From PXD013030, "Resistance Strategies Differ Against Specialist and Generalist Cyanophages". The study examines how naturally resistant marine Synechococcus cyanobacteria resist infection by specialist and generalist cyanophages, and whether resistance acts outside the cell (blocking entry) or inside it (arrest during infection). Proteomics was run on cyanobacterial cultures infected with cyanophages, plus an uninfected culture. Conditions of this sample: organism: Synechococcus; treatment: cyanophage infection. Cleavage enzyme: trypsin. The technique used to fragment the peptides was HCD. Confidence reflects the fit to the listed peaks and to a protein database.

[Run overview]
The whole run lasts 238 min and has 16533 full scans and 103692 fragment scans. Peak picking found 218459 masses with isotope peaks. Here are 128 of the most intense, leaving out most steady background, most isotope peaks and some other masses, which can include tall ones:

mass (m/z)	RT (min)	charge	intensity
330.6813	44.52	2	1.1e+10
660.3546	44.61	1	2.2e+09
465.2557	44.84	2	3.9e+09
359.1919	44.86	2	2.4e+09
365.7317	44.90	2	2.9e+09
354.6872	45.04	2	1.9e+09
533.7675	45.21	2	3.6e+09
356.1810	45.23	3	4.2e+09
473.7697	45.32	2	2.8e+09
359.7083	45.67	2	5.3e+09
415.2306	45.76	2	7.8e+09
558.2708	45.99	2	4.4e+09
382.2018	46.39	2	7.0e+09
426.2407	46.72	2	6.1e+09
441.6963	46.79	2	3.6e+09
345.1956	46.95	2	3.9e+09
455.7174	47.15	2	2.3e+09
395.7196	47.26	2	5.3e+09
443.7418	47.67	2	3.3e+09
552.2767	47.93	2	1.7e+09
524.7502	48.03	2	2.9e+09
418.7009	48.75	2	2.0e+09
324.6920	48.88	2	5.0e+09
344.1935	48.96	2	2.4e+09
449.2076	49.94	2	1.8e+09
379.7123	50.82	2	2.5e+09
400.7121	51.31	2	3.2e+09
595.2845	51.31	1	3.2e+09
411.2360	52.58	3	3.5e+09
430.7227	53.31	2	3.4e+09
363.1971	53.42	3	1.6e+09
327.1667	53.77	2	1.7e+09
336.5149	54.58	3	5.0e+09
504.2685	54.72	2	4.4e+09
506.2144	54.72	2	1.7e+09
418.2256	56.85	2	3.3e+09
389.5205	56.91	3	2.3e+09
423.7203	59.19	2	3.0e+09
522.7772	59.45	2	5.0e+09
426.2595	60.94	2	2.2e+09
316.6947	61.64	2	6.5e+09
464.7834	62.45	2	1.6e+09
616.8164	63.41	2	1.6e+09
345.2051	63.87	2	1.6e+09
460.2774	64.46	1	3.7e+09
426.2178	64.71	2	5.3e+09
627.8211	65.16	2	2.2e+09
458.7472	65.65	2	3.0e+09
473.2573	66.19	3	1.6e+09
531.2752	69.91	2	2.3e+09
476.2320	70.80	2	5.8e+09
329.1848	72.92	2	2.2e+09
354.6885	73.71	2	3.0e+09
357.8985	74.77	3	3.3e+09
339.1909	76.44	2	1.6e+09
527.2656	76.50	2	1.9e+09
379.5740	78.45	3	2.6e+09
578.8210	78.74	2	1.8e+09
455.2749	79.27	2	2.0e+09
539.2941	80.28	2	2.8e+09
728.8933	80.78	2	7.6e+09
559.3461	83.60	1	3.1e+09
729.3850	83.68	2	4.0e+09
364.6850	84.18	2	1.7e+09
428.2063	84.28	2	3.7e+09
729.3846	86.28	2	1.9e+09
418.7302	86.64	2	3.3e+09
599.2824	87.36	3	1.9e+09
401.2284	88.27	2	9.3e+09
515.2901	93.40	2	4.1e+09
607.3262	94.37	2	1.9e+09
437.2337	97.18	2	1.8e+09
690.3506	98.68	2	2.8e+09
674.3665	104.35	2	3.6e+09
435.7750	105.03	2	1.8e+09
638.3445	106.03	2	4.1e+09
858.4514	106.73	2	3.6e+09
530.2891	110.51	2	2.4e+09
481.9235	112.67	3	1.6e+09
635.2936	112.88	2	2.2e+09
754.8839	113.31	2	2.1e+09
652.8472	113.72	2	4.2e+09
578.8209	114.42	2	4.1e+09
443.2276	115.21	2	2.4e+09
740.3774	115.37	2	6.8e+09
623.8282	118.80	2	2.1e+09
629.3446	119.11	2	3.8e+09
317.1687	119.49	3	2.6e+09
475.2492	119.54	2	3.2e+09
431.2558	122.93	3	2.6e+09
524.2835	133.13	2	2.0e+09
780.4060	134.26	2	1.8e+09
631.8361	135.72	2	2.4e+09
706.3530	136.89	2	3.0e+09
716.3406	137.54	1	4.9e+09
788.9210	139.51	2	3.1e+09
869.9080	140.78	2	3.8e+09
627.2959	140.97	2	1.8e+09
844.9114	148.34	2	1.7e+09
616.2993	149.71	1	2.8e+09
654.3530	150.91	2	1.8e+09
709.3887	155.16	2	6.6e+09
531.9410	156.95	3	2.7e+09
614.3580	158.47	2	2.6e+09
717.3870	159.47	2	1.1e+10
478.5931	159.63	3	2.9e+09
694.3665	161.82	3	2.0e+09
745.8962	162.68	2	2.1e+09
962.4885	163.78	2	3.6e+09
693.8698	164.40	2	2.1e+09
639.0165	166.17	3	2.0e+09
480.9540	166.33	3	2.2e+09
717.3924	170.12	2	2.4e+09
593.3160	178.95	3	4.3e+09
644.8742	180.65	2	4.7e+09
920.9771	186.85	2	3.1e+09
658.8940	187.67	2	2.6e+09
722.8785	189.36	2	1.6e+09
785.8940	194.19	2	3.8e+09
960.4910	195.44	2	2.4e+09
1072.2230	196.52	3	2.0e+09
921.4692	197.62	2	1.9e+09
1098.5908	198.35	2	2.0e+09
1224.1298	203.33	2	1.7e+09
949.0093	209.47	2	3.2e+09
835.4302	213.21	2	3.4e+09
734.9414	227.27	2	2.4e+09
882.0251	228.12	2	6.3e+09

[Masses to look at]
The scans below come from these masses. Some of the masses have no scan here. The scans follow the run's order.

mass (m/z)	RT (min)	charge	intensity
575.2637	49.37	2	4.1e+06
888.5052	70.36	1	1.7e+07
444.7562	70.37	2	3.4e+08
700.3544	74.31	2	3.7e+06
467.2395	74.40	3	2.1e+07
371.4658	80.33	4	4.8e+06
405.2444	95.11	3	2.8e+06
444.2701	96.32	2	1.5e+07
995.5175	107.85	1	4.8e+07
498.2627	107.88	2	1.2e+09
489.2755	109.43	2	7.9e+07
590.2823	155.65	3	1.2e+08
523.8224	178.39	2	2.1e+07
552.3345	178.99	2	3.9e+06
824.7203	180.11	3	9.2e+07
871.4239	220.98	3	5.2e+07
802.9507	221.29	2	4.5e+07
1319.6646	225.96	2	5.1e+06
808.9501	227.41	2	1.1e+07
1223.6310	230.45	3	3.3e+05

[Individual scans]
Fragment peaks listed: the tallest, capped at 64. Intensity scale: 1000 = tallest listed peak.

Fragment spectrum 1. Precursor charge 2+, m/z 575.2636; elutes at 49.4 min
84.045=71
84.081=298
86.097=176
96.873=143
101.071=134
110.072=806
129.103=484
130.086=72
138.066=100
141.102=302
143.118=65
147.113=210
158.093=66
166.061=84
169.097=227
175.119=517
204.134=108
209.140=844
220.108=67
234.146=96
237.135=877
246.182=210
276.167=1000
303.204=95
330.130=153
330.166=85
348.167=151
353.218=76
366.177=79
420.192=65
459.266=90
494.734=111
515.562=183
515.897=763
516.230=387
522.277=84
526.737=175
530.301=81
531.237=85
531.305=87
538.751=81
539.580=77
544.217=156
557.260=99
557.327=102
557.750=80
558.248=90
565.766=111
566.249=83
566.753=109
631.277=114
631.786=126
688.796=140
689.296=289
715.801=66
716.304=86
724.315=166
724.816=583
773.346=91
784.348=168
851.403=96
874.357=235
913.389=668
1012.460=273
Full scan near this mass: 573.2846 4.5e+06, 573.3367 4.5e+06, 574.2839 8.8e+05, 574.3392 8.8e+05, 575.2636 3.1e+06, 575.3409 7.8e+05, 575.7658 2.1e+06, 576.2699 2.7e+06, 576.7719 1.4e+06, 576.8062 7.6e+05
Proposed peptide: HVEYETDTR (high, 99%)
Assignments:
- 175.119: y1 +R
- 276.167: y2 +T
- 784.348: y6
- 913.389: y7 +E
- 1012.460: y8 +V
- 237.135: b2 +HV
- 366.177: b3 +E
- 874.357: b7
- 158.093: y1-NH3
- 348.167: b3-H2O
- 209.140: a2
- 566.753: precursor-NH3^2
- 84.045: imm(E-H2O)
- 110.072: imm(H)

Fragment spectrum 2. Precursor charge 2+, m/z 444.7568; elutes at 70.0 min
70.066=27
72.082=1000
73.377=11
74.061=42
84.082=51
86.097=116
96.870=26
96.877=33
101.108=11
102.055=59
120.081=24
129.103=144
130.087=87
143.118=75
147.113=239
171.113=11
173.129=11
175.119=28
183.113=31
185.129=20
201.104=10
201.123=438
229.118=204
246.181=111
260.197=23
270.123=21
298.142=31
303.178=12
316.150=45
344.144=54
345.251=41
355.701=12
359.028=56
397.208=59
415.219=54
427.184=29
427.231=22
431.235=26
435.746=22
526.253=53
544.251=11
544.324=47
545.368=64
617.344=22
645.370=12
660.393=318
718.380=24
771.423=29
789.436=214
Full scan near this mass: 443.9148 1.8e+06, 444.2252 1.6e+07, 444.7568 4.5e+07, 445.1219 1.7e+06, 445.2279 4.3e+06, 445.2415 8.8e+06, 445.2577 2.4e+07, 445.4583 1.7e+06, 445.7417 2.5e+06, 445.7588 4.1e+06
Proposed peptide: VEDVTVVK (high, 99%)
Assignments:
- 147.113: y1 +K
- 246.181: y2 +V
- 345.251: y3 +V
- 545.368: y5 +VT
- 660.393: y6 +D
- 789.436: y7 +E
- 229.118: b2 +VE
- 344.144: b3 +D
- 129.103: y1-H2O
- 130.087: y1-NH3
- 771.423: y7-H2O
- 526.253: b5-H2O
- 201.123: a2
- 316.150: a3
- 435.746: precursor-H2O^2
- 415.219: internal DVTV
- 72.082: imm(V)
- 74.061: imm(T)
- 84.082: imm(K-NH3)
- 101.108: imm(K)
- 102.055: imm(E)

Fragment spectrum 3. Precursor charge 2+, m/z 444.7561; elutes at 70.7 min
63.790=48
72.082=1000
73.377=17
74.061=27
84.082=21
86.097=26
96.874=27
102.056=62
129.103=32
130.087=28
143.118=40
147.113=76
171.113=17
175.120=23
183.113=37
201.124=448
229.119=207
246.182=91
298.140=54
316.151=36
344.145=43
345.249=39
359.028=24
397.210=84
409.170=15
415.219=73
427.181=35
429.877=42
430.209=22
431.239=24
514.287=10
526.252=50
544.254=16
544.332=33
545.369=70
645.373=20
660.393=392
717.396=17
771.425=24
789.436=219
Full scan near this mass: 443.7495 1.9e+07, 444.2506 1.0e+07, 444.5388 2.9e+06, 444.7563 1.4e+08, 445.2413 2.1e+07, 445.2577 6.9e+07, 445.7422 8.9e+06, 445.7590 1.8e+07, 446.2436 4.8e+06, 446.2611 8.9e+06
The same precursor as scan 2. Recurring here: scan 2's b2, b3, y1, y2, y3, y5, y6 and y7.
Proposed peptide: VEDVTVVK (high, 99%)
Assignments:
- 147.113: y1 +K
- 246.182: y2 +V
- 345.249: y3 +V
- 545.369: y5 +VT
- 660.393: y6 +D
- 789.436: y7 +E
- 229.119: b2 +VE
- 344.145: b3 +D
- 129.103: y1-H2O
- 130.087: y1-NH3
- 771.425: y7-H2O
- 526.252: b5-H2O
- 201.124: a2
- 316.151: a3
- 415.219: internal DVTV
- 72.082: imm(V)
- 74.061: imm(T)
- 84.082: imm(K-NH3)
- 102.056: imm(E)

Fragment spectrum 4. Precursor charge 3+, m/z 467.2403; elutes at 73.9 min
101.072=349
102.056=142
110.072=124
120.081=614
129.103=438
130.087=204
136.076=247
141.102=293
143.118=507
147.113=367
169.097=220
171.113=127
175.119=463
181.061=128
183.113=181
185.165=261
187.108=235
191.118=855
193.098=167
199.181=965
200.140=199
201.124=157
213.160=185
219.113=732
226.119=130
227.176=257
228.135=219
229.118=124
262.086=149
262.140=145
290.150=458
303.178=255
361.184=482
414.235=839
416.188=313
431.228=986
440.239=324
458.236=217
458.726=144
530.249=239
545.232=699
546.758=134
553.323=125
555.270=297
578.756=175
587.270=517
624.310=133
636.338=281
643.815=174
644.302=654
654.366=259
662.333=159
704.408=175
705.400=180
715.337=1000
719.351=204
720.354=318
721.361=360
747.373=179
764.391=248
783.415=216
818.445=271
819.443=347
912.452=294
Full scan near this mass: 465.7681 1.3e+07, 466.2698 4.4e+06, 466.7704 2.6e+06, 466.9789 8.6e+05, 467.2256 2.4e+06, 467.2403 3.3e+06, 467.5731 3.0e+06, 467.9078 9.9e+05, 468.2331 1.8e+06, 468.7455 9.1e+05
Proposed peptide: LLNM[+15.9949]EETLHQR (high, 99%)
Assignments:
- 175.119: y1 +R
- 303.178: y2 +Q
- 440.239: y3 +H
- 553.323: y4 +L
- 654.366: y5 +T
- 783.415: y6 +E
- 912.452: y7 +E
- 530.249: y8^2 +M[+15.9949]
- 587.270: y9^2 +N
- 643.815: y10^2 +L
- 227.176: b2 +LL
- 555.270: y9-CH4SO^2
- 578.756: y9-NH3^2
- 199.181: a2
- 101.072: imm(Q)
- 102.056: imm(E)
- 110.072: imm(H)

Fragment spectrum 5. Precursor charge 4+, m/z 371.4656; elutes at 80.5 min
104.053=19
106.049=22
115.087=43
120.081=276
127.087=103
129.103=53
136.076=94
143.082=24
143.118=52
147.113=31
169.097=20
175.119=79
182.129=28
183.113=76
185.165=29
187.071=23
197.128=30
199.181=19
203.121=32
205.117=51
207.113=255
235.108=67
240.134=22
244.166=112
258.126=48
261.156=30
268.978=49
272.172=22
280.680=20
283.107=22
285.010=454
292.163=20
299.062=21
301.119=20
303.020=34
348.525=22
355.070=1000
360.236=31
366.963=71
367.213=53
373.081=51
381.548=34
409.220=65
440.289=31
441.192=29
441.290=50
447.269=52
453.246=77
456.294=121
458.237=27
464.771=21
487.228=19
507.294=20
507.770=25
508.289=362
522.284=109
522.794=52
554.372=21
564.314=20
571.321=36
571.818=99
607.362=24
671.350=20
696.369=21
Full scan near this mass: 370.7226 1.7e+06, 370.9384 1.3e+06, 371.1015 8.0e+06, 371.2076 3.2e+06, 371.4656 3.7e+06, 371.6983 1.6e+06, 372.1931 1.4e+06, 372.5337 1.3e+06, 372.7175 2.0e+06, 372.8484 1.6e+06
Proposed peptide: QVLVDRPDLSGRK (fairly high, 90%)
Assignments:
- 147.113: y1 +K
- 360.236: y3 +GR
- 447.269: y4 +S
- 280.680: y5^2 +L
- 464.771: y8^2 +RPD
- 522.284: y9^2 +D
- 348.525: y9^3
- 571.818: y10^2 +V
- 381.548: y10^3
- 440.289: b4
- 129.103: y1-H2O
- 453.246: b8-H2O^2
- 366.963: precursor-H2O^4
- 367.213: precursor-NH3^4

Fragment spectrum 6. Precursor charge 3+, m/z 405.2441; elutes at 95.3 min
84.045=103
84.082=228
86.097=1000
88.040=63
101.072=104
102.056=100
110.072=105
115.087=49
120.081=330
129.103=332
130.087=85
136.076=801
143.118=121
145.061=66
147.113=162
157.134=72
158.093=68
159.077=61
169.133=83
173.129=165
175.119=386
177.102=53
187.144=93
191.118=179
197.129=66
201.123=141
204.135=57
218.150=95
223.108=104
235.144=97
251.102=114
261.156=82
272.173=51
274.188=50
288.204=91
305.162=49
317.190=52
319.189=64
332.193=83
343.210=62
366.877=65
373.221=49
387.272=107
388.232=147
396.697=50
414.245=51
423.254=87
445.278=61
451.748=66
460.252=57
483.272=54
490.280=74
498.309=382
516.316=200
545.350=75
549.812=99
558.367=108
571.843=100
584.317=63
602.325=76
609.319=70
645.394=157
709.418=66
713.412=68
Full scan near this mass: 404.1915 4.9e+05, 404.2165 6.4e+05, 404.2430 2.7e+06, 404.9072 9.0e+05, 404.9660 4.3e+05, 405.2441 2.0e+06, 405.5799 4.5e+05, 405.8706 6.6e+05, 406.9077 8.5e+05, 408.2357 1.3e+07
Proposed peptide: AFQRPLIAAAR (high, 99%)
Assignments:
- 175.119: y1 +R
- 317.190: y3 +AA
- 388.232: y4 +A
- 498.309: y9^2
- 571.843: y10^2 +F
- 713.412: b6
- 158.093: y1-NH3
- 191.118: a2
- 84.045: imm(Q-NH3)
- 86.097: imm(L/I)
- 101.072: imm(Q)
- 120.081: imm(F)
Looks chimeric with: RGSISTVELVR (3+), giving y2 274.188, y3 387.272, b4 414.245, y4 516.316, b6 602.325

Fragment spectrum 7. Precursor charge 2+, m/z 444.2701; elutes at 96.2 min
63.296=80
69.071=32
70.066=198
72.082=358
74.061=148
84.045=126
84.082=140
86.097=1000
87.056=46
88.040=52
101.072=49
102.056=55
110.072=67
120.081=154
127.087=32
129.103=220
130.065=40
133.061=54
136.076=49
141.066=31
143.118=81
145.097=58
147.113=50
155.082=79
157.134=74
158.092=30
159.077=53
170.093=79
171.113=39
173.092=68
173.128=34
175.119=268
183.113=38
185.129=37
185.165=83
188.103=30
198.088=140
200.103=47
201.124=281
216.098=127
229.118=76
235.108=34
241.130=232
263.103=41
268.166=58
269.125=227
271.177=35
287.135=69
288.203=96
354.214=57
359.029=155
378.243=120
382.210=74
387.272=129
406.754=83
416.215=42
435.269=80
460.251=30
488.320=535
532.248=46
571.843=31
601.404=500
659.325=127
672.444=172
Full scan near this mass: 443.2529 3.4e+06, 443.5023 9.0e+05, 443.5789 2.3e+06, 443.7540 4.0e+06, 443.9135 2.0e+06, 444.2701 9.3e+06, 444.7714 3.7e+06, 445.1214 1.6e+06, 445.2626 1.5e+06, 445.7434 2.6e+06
Proposed peptide: GGTALTVIR (high, 99%)
Assignments:
- 175.119: y1 +R
- 288.203: y2 +I
- 387.272: y3 +V
- 488.320: y4 +T
- 601.404: y5 +L
- 672.444: y6 +A
- 216.098: b3 +GGT
- 287.135: b4 +A
- 158.092: y1-NH3
- 271.177: y2-NH3
- 378.243: y7-H2O^2
- 406.754: y8-H2O^2
- 198.088: b3-H2O
- 269.125: b4-H2O
- 382.210: b5-H2O
- 87.056: a2
- 188.103: a3
- 435.269: precursor-H2O^2
- 141.066: internal GT-H2O
- 145.097: internal TA-CO
- 155.082: internal TA-H2O
- 157.134: internal AL-CO
- 159.077: internal GT
- 173.092: internal TA
- 173.128: internal TV-CO
- 183.113: internal TV-H2O
- 185.129: internal AL
- 201.124: internal TV
- 72.082: imm(V)
- 74.061: imm(T)
- 86.097: imm(L/I)

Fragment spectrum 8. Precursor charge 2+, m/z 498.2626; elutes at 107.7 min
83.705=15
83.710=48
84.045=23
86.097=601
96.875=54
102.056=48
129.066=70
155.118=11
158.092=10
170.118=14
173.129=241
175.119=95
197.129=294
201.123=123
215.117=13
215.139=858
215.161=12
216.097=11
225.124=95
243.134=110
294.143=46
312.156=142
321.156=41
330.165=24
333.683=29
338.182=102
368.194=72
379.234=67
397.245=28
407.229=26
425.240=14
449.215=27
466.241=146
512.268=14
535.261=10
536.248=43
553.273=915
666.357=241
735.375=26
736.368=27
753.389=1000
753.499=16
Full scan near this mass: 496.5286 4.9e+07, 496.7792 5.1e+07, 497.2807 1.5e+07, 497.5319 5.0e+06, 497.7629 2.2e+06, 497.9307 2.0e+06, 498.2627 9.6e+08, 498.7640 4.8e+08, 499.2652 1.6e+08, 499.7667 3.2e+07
Proposed peptide: EISLSQYR (high, 99%)
Assignments:
- 175.119: y1 +R
- 338.182: y2 +Y
- 466.241: y3 +Q
- 553.273: y4 +S
- 666.357: y5 +L
- 333.683: y5^2
- 753.389: y6 +S
- 243.134: b2 +EI
- 330.165: b3 +S
- 158.092: y1-NH3
- 321.156: y2-NH3
- 449.215: y3-NH3
- 535.261: y4-H2O
- 536.248: y4-NH3
- 735.375: y6-H2O
- 736.368: y6-NH3
- 368.194: y6-H2O^2
- 225.124: b2-H2O
- 312.156: b3-H2O
- 425.240: b4-H2O
- 512.268: b5-H2O
- 102.056: a1
- 215.139: a2
- 173.129: internal IS-CO
- 201.123: internal IS
- 216.097: internal SQ
- 84.045: imm(E-H2O)
- 86.097: imm(L/I)

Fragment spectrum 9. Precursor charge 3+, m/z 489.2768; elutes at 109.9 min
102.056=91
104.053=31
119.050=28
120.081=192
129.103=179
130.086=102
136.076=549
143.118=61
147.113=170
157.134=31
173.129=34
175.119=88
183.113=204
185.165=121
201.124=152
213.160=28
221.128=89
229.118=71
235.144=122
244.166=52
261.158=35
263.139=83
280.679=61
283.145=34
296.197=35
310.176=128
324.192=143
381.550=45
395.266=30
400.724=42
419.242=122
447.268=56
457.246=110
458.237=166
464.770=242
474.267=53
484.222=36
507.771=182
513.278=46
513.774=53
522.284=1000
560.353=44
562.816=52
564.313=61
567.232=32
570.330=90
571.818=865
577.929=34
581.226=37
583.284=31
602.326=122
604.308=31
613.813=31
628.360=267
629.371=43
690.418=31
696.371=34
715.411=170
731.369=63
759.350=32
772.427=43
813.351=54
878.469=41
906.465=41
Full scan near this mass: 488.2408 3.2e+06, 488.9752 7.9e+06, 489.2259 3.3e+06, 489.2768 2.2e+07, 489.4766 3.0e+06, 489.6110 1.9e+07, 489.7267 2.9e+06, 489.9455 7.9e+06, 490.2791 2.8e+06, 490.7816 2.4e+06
Compared with scan 5, the neutral mass is about 17.02 Da lighter. The peaks in common include scan 5's y1, y4, y5^2, y8^2, y9^2, y10^2 and y10^3.
Proposed peptide: [-17.0265]-QVLVDRPDLSGRK (high, 99%)
Assignments:
- 147.113: y1 +K
- 447.268: y4 +SGR
- 560.353: y5 +L
- 280.679: y5^2
- 772.427: y7 +PD
- 464.770: y8^2 +R
- 522.284: y9^2 +D
- 571.818: y10^2 +V
- 381.550: y10^3
- 628.360: y11^2 +L
- 419.242: y11^3
- 324.192: b3 +[-17.0265]-QVL
- 906.465: b8
- 129.103: y1-H2O
- 130.086: y1-NH3
- 513.278: y9-H2O^2
- 513.774: y9-NH3^2
- 562.816: y10-H2O^2
- 183.113: a2
- 296.197: a3
- 878.469: a8
- 173.129: internal LS-CO
- 185.165: internal VL-CO
- 201.124: internal LS
- 213.160: internal VL
- 229.118: internal DL

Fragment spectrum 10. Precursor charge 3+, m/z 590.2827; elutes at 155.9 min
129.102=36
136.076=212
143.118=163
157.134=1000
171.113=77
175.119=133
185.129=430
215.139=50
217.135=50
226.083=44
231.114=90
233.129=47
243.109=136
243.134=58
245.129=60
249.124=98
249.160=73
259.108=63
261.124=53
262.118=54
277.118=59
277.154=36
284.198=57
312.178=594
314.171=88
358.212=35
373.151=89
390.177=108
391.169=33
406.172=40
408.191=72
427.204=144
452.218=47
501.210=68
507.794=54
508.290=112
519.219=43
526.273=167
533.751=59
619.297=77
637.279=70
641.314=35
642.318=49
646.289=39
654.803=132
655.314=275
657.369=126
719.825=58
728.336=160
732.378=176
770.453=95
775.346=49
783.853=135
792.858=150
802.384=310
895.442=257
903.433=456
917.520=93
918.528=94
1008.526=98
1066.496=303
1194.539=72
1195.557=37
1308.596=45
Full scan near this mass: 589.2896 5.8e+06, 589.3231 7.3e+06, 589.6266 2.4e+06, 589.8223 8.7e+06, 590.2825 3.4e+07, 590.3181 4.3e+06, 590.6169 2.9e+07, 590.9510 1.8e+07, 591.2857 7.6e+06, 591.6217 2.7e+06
Proposed peptide: ALEFNQYTFEVDHR (high, 99%)
Assignments:
- 175.119: y1 +R
- 312.178: y2 +H
- 427.204: y3 +D
- 526.273: y4 +V
- 655.314: y5 +E
- 802.384: y6 +F
- 903.433: y7 +T
- 452.218: y7^2
- 1066.496: y8 +Y
- 533.751: y8^2
- 1308.596: y10 +NQ
- 654.803: y10^2
- 728.336: y11^2 +F
- 792.858: y12^2 +E
- 185.129: b2 +AL
- 314.171: b3 +E
- 646.289: y10-NH3^2
- 719.825: y11-NH3^2
- 783.853: y12-H2O^2
- 157.134: a2
- 215.139: internal LE-CO
- 231.114: internal TF-H2O
- 243.109: internal NQ
- 243.134: internal LE
- 249.124: internal TF
- 259.108: internal EF-H2O
- 262.118: internal FN
- 277.118: internal EF
- 390.177: internal FNQ
- 406.172: internal NQY
- 519.219: internal EFNQ
- 136.076: imm(Y)
Looks chimeric with: YPFLSANIPR (2+), giving b2 261.124, b3 408.191, y6 657.369, y7 770.453, y8 917.520

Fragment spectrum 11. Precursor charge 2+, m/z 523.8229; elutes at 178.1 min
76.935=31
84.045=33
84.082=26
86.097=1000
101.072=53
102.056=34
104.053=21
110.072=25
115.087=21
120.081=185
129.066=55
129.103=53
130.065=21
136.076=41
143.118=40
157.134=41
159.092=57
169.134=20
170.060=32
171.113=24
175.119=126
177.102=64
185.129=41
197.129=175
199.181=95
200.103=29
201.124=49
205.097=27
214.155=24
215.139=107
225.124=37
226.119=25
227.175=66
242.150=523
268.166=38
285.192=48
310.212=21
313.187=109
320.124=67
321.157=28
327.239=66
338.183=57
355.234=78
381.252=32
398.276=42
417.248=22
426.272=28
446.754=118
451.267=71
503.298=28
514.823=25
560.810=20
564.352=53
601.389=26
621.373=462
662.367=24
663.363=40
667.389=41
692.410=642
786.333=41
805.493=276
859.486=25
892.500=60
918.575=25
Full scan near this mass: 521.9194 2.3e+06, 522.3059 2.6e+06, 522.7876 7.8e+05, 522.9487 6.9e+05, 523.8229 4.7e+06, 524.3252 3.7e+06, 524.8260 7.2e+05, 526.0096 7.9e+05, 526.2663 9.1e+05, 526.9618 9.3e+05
Proposed peptide: GALLAGLIYR (high, 99%)
Assignments:
- 175.119: y1 +R
- 338.183: y2 +Y
- 451.267: y3 +I
- 564.352: y4 +L
- 621.373: y5 +G
- 692.410: y6 +A
- 805.493: y7 +L
- 918.575: y8 +L
- 129.066: b2 +GA
- 242.150: b3 +L
- 355.234: b4 +L
- 426.272: b5 +A
- 321.157: y2-NH3
- 101.072: a2
- 214.155: a3
- 327.239: a4
- 398.276: a5
- 143.118: internal GL-CO
- 157.134: internal AL-CO
- 171.113: internal GL
- 185.129: internal AL
- 199.181: internal LL-CO
- 227.175: internal LL
- 86.097: imm(L/I)
- 136.076: imm(Y)

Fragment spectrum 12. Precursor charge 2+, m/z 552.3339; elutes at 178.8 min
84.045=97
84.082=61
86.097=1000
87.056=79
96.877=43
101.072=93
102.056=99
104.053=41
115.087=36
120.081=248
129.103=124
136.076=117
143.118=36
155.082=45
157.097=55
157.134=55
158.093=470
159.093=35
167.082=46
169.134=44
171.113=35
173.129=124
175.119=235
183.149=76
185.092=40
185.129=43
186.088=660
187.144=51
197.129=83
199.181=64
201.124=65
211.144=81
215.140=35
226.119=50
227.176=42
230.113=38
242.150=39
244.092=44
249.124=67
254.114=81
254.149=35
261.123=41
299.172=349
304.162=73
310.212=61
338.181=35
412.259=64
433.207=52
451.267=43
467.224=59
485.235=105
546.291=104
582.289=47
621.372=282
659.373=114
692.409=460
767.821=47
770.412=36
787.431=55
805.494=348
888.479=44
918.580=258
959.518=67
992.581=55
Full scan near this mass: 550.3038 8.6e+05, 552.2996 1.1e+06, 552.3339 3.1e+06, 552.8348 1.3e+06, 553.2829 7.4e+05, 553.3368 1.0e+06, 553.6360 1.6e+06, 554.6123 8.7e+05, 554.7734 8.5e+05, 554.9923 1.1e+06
Relative to scan 11, this peptide measures about 57.02 Da heavier. Shared peaks include that scan's y1, y2, y3, y5, y6, y7 and y8. Moved by the same mass: scan 11's b2 to 186.088, b3 to 299.172, b4 to 412.259.
Proposed peptide: [+57.0215]-GALLAGLIYR (medium, 70%); or anything else (very low, 30%)
Assignments:
- 175.119: y1 +R
- 338.181: y2 +Y
- 451.267: y3 +I
- 621.372: y5 +GL
- 692.409: y6 +A
- 805.494: y7 +L
- 918.580: y8 +L
- 186.088: b2 +[+57.0215]-GA
- 299.172: b3 +L
- 412.259: b4 +L
- 87.056: a1
- 158.093: a2
- 143.118: internal GL-CO
- 157.134: internal AL-CO
- 171.113: internal GL
- 185.129: internal AL
- 199.181: internal LL-CO
- 227.176: internal LL
- 242.150: internal LAG
- 86.097: imm(L/I)
- 136.076: imm(Y)

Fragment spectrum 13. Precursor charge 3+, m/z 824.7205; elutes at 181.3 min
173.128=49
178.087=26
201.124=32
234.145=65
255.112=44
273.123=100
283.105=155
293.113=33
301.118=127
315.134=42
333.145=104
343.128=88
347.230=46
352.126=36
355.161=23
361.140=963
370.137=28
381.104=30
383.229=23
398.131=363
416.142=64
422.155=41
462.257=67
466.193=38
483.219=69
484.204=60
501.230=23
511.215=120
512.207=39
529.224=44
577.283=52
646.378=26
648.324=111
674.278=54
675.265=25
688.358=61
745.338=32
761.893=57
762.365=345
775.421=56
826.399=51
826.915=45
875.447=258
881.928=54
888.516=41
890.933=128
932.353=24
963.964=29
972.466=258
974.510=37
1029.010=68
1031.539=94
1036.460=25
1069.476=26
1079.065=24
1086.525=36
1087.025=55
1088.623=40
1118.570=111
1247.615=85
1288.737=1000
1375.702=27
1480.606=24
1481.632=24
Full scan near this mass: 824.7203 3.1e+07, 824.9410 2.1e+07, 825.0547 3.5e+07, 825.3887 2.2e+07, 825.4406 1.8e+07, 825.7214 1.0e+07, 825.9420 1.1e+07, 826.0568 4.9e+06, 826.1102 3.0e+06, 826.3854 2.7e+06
Proposed peptide: EGNDLYEEFKESGVINADDLSK (high, 99%)
Assignments:
- 234.145: y2 +SK
- 347.230: y3 +L
- 462.257: y4 +D
- 577.283: y5 +D
- 648.324: y6 +A
- 762.365: y7 +N
- 875.447: y8 +I
- 974.510: y9 +V
- 1031.539: y10 +G
- 1118.570: y11 +S
- 1247.615: y12 +E
- 1375.702: y13 +K
- 688.358: y13^2
- 761.893: y14^2 +F
- 890.933: y16^2 +EE
- 972.466: y17^2 +Y
- 1029.010: y18^2 +L
- 1086.525: y19^2 +D
- 301.118: b3 +EGN
- 416.142: b4 +D
- 529.224: b5 +L
- 745.338: y7-NH3
- 881.928: y16-H2O^2
- 283.105: b3-H2O
- 398.131: b4-H2O
- 511.215: b5-H2O
- 674.278: b6-H2O
- 675.265: b6-NH3
- 273.123: a3
- 501.230: a5
- 173.128: internal LS-CO
- 201.124: internal LS
- 293.113: internal YE
- 422.155: internal YEE
- 1087.025: y19^2 isotope

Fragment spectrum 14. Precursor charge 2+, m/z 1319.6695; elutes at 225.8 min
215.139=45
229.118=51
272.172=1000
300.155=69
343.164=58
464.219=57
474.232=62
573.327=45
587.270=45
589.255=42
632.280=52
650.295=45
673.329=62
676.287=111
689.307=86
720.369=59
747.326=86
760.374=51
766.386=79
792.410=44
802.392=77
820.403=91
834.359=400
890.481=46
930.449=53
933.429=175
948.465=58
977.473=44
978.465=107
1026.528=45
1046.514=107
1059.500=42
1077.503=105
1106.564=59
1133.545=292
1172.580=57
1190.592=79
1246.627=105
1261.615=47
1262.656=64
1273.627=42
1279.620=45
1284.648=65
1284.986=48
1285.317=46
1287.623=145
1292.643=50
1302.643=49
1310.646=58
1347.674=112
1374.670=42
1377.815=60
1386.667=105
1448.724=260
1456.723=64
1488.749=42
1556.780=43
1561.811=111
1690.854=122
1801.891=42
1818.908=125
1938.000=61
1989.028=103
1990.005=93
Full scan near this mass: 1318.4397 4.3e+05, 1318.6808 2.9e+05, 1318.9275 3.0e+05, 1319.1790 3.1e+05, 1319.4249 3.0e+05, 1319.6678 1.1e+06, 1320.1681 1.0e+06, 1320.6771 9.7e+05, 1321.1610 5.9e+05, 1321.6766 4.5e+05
Proposed peptide: TLFC[+57.0215]GAGLQEITTLSLVSASDSDPR (fairly high, 90%)
Assignments:
- 272.172: y2 +PR
- 474.232: y4 +SD
- 589.255: y5 +D
- 676.287: y6 +S
- 747.326: y7 +A
- 834.359: y8 +S
- 933.429: y9 +V
- 1046.514: y10 +L
- 1133.545: y11 +S
- 1246.627: y12 +L
- 1347.674: y13 +T
- 1448.724: y14 +T
- 1561.811: y15 +I
- 1690.854: y16 +E
- 1818.908: y17 +Q
- 1989.028: y19 +GL
- 215.139: b2 +TL
- 650.295: b6
- 820.403: b8 +GL
- 948.465: b9 +Q
- 1077.503: b10 +E
- 1190.592: b11 +I
- 1801.891: y17-NH3
- 632.280: b6-H2O
- 689.307: b7-H2O
- 802.392: b8-H2O
- 930.449: b9-H2O
- 1059.500: b10-H2O
- 1172.580: b11-H2O
- 1273.627: b12-H2O
- 1374.670: b13-H2O
- 1488.749: b14-NH3
- 792.410: a8
- 1310.646: precursor-H2O^2

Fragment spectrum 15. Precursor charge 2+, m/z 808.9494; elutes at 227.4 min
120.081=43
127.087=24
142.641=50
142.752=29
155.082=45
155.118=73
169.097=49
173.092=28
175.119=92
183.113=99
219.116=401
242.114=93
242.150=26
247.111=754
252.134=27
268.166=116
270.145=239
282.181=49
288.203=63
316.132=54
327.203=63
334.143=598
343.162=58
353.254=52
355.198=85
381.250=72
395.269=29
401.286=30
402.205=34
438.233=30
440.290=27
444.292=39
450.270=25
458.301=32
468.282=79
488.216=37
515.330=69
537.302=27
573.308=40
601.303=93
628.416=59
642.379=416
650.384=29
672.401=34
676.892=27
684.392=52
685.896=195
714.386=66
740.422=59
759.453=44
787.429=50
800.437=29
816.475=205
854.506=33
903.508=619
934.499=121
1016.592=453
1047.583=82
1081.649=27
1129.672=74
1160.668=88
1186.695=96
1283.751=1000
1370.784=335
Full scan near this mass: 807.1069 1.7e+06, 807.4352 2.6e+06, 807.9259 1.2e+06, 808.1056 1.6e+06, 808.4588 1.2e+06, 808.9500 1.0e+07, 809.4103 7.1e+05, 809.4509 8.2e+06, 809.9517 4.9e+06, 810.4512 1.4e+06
Proposed peptide: M[+15.9949]VSPGLISGMLNILR (high, 99%)
Assignments:
- 175.119: y1 +R
- 288.203: y2 +L
- 401.286: y3 +I
- 515.330: y4 +N
- 628.416: y5 +L
- 759.453: y6 +M
- 816.475: y7 +G
- 903.508: y8 +S
- 1016.592: y9 +I
- 1129.672: y10 +L
- 1186.695: y11 +G
- 1283.751: y12 +P
- 642.379: y12^2
- 1370.784: y13 +S
- 685.896: y13^2
- 247.111: b2 +M[+15.9949]V
- 334.143: b3 +S
- 488.216: b5 +PG
- 601.303: b6 +L
- 714.386: b7 +I
- 676.892: y13-H2O^2
- 183.113: b2-CH4SO
- 270.145: b3-CH4SO
- 316.132: b3-H2O
- 537.302: b6-CH4SO
- 650.384: b7-CH4SO
- 219.116: a2
- 573.308: a6
- 800.437: precursor-NH3^2
- 127.087: internal PG-CO
- 155.082: internal PG
- 242.114: internal SPG
- 268.166: internal PGL
- 355.198: internal SPGL
- 381.250: internal PGLI
- 468.282: internal PGLIS

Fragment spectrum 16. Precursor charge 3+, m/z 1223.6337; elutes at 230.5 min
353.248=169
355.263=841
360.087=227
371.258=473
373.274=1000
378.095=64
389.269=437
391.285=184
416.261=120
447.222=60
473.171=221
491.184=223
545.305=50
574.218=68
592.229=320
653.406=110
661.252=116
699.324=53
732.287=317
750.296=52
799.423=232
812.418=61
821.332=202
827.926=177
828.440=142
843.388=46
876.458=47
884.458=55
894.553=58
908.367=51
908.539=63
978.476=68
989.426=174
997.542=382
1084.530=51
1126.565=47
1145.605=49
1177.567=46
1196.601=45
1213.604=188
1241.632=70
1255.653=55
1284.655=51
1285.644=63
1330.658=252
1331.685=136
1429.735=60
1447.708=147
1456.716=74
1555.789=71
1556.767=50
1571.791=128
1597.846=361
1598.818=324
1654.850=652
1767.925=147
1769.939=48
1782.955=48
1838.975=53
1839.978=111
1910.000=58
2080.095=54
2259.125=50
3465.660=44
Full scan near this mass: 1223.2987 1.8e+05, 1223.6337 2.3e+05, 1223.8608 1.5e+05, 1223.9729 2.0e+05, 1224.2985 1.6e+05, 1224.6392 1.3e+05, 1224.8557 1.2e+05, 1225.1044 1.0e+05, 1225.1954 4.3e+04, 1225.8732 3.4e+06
Proposed peptide: GGVVDEAAIAEAINGGVIAGAGLDVYASEPLAEDSPLR at M+2 (low, 50%); or GGVVDEAAIAEAIN[+0.9840]GGVIAGAGLDVYASEPLAEDSPLR at M+1 (very low, 10%); or anything else (low, 40%)
Assignments for the first candidate:
- 997.542: y9
- 1126.565: y10 +E
- 1213.604: y11 +S
- 1284.655: y12 +A
- 1447.708: y13 +Y
- 1555.789: y32^2
- 699.324: b8
- 812.418: b9 +I
- 1196.601: b13
- 1767.925: y36-H2O^2

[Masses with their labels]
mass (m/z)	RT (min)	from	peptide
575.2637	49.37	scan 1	HVEYETDTR
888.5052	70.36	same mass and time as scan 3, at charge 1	VEDVTVVK
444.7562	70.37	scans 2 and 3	VEDVTVVK
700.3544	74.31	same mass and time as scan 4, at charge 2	LLNM[+15.9949]EETLHQR
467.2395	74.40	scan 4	LLNM[+15.9949]EETLHQR
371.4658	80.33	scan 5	QVLVDRPDLSGRK
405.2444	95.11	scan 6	AFQRPLIAAAR
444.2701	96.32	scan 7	GGTALTVIR
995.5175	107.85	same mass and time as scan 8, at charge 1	EISLSQYR
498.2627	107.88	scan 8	EISLSQYR
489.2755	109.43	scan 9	[-17.0265]-QVLVDRPDLSGRK
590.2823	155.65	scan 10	ALEFNQYTFEVDHR
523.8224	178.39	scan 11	GALLAGLIYR
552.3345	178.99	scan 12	[+57.0215]-GALLAGLIYR (uncertain)
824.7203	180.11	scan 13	EGNDLYEEFKESGVINADDLSK
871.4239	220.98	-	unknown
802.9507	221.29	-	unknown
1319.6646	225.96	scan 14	TLFC[+57.0215]GAGLQEITTLSLVSASDSDPR
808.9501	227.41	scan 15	M[+15.9949]VSPGLISGMLNILR
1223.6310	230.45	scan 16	GGVVDEAAIAEAINGGVIAGAGLDVYASEPLAEDSPLR at M+2 (only a guess)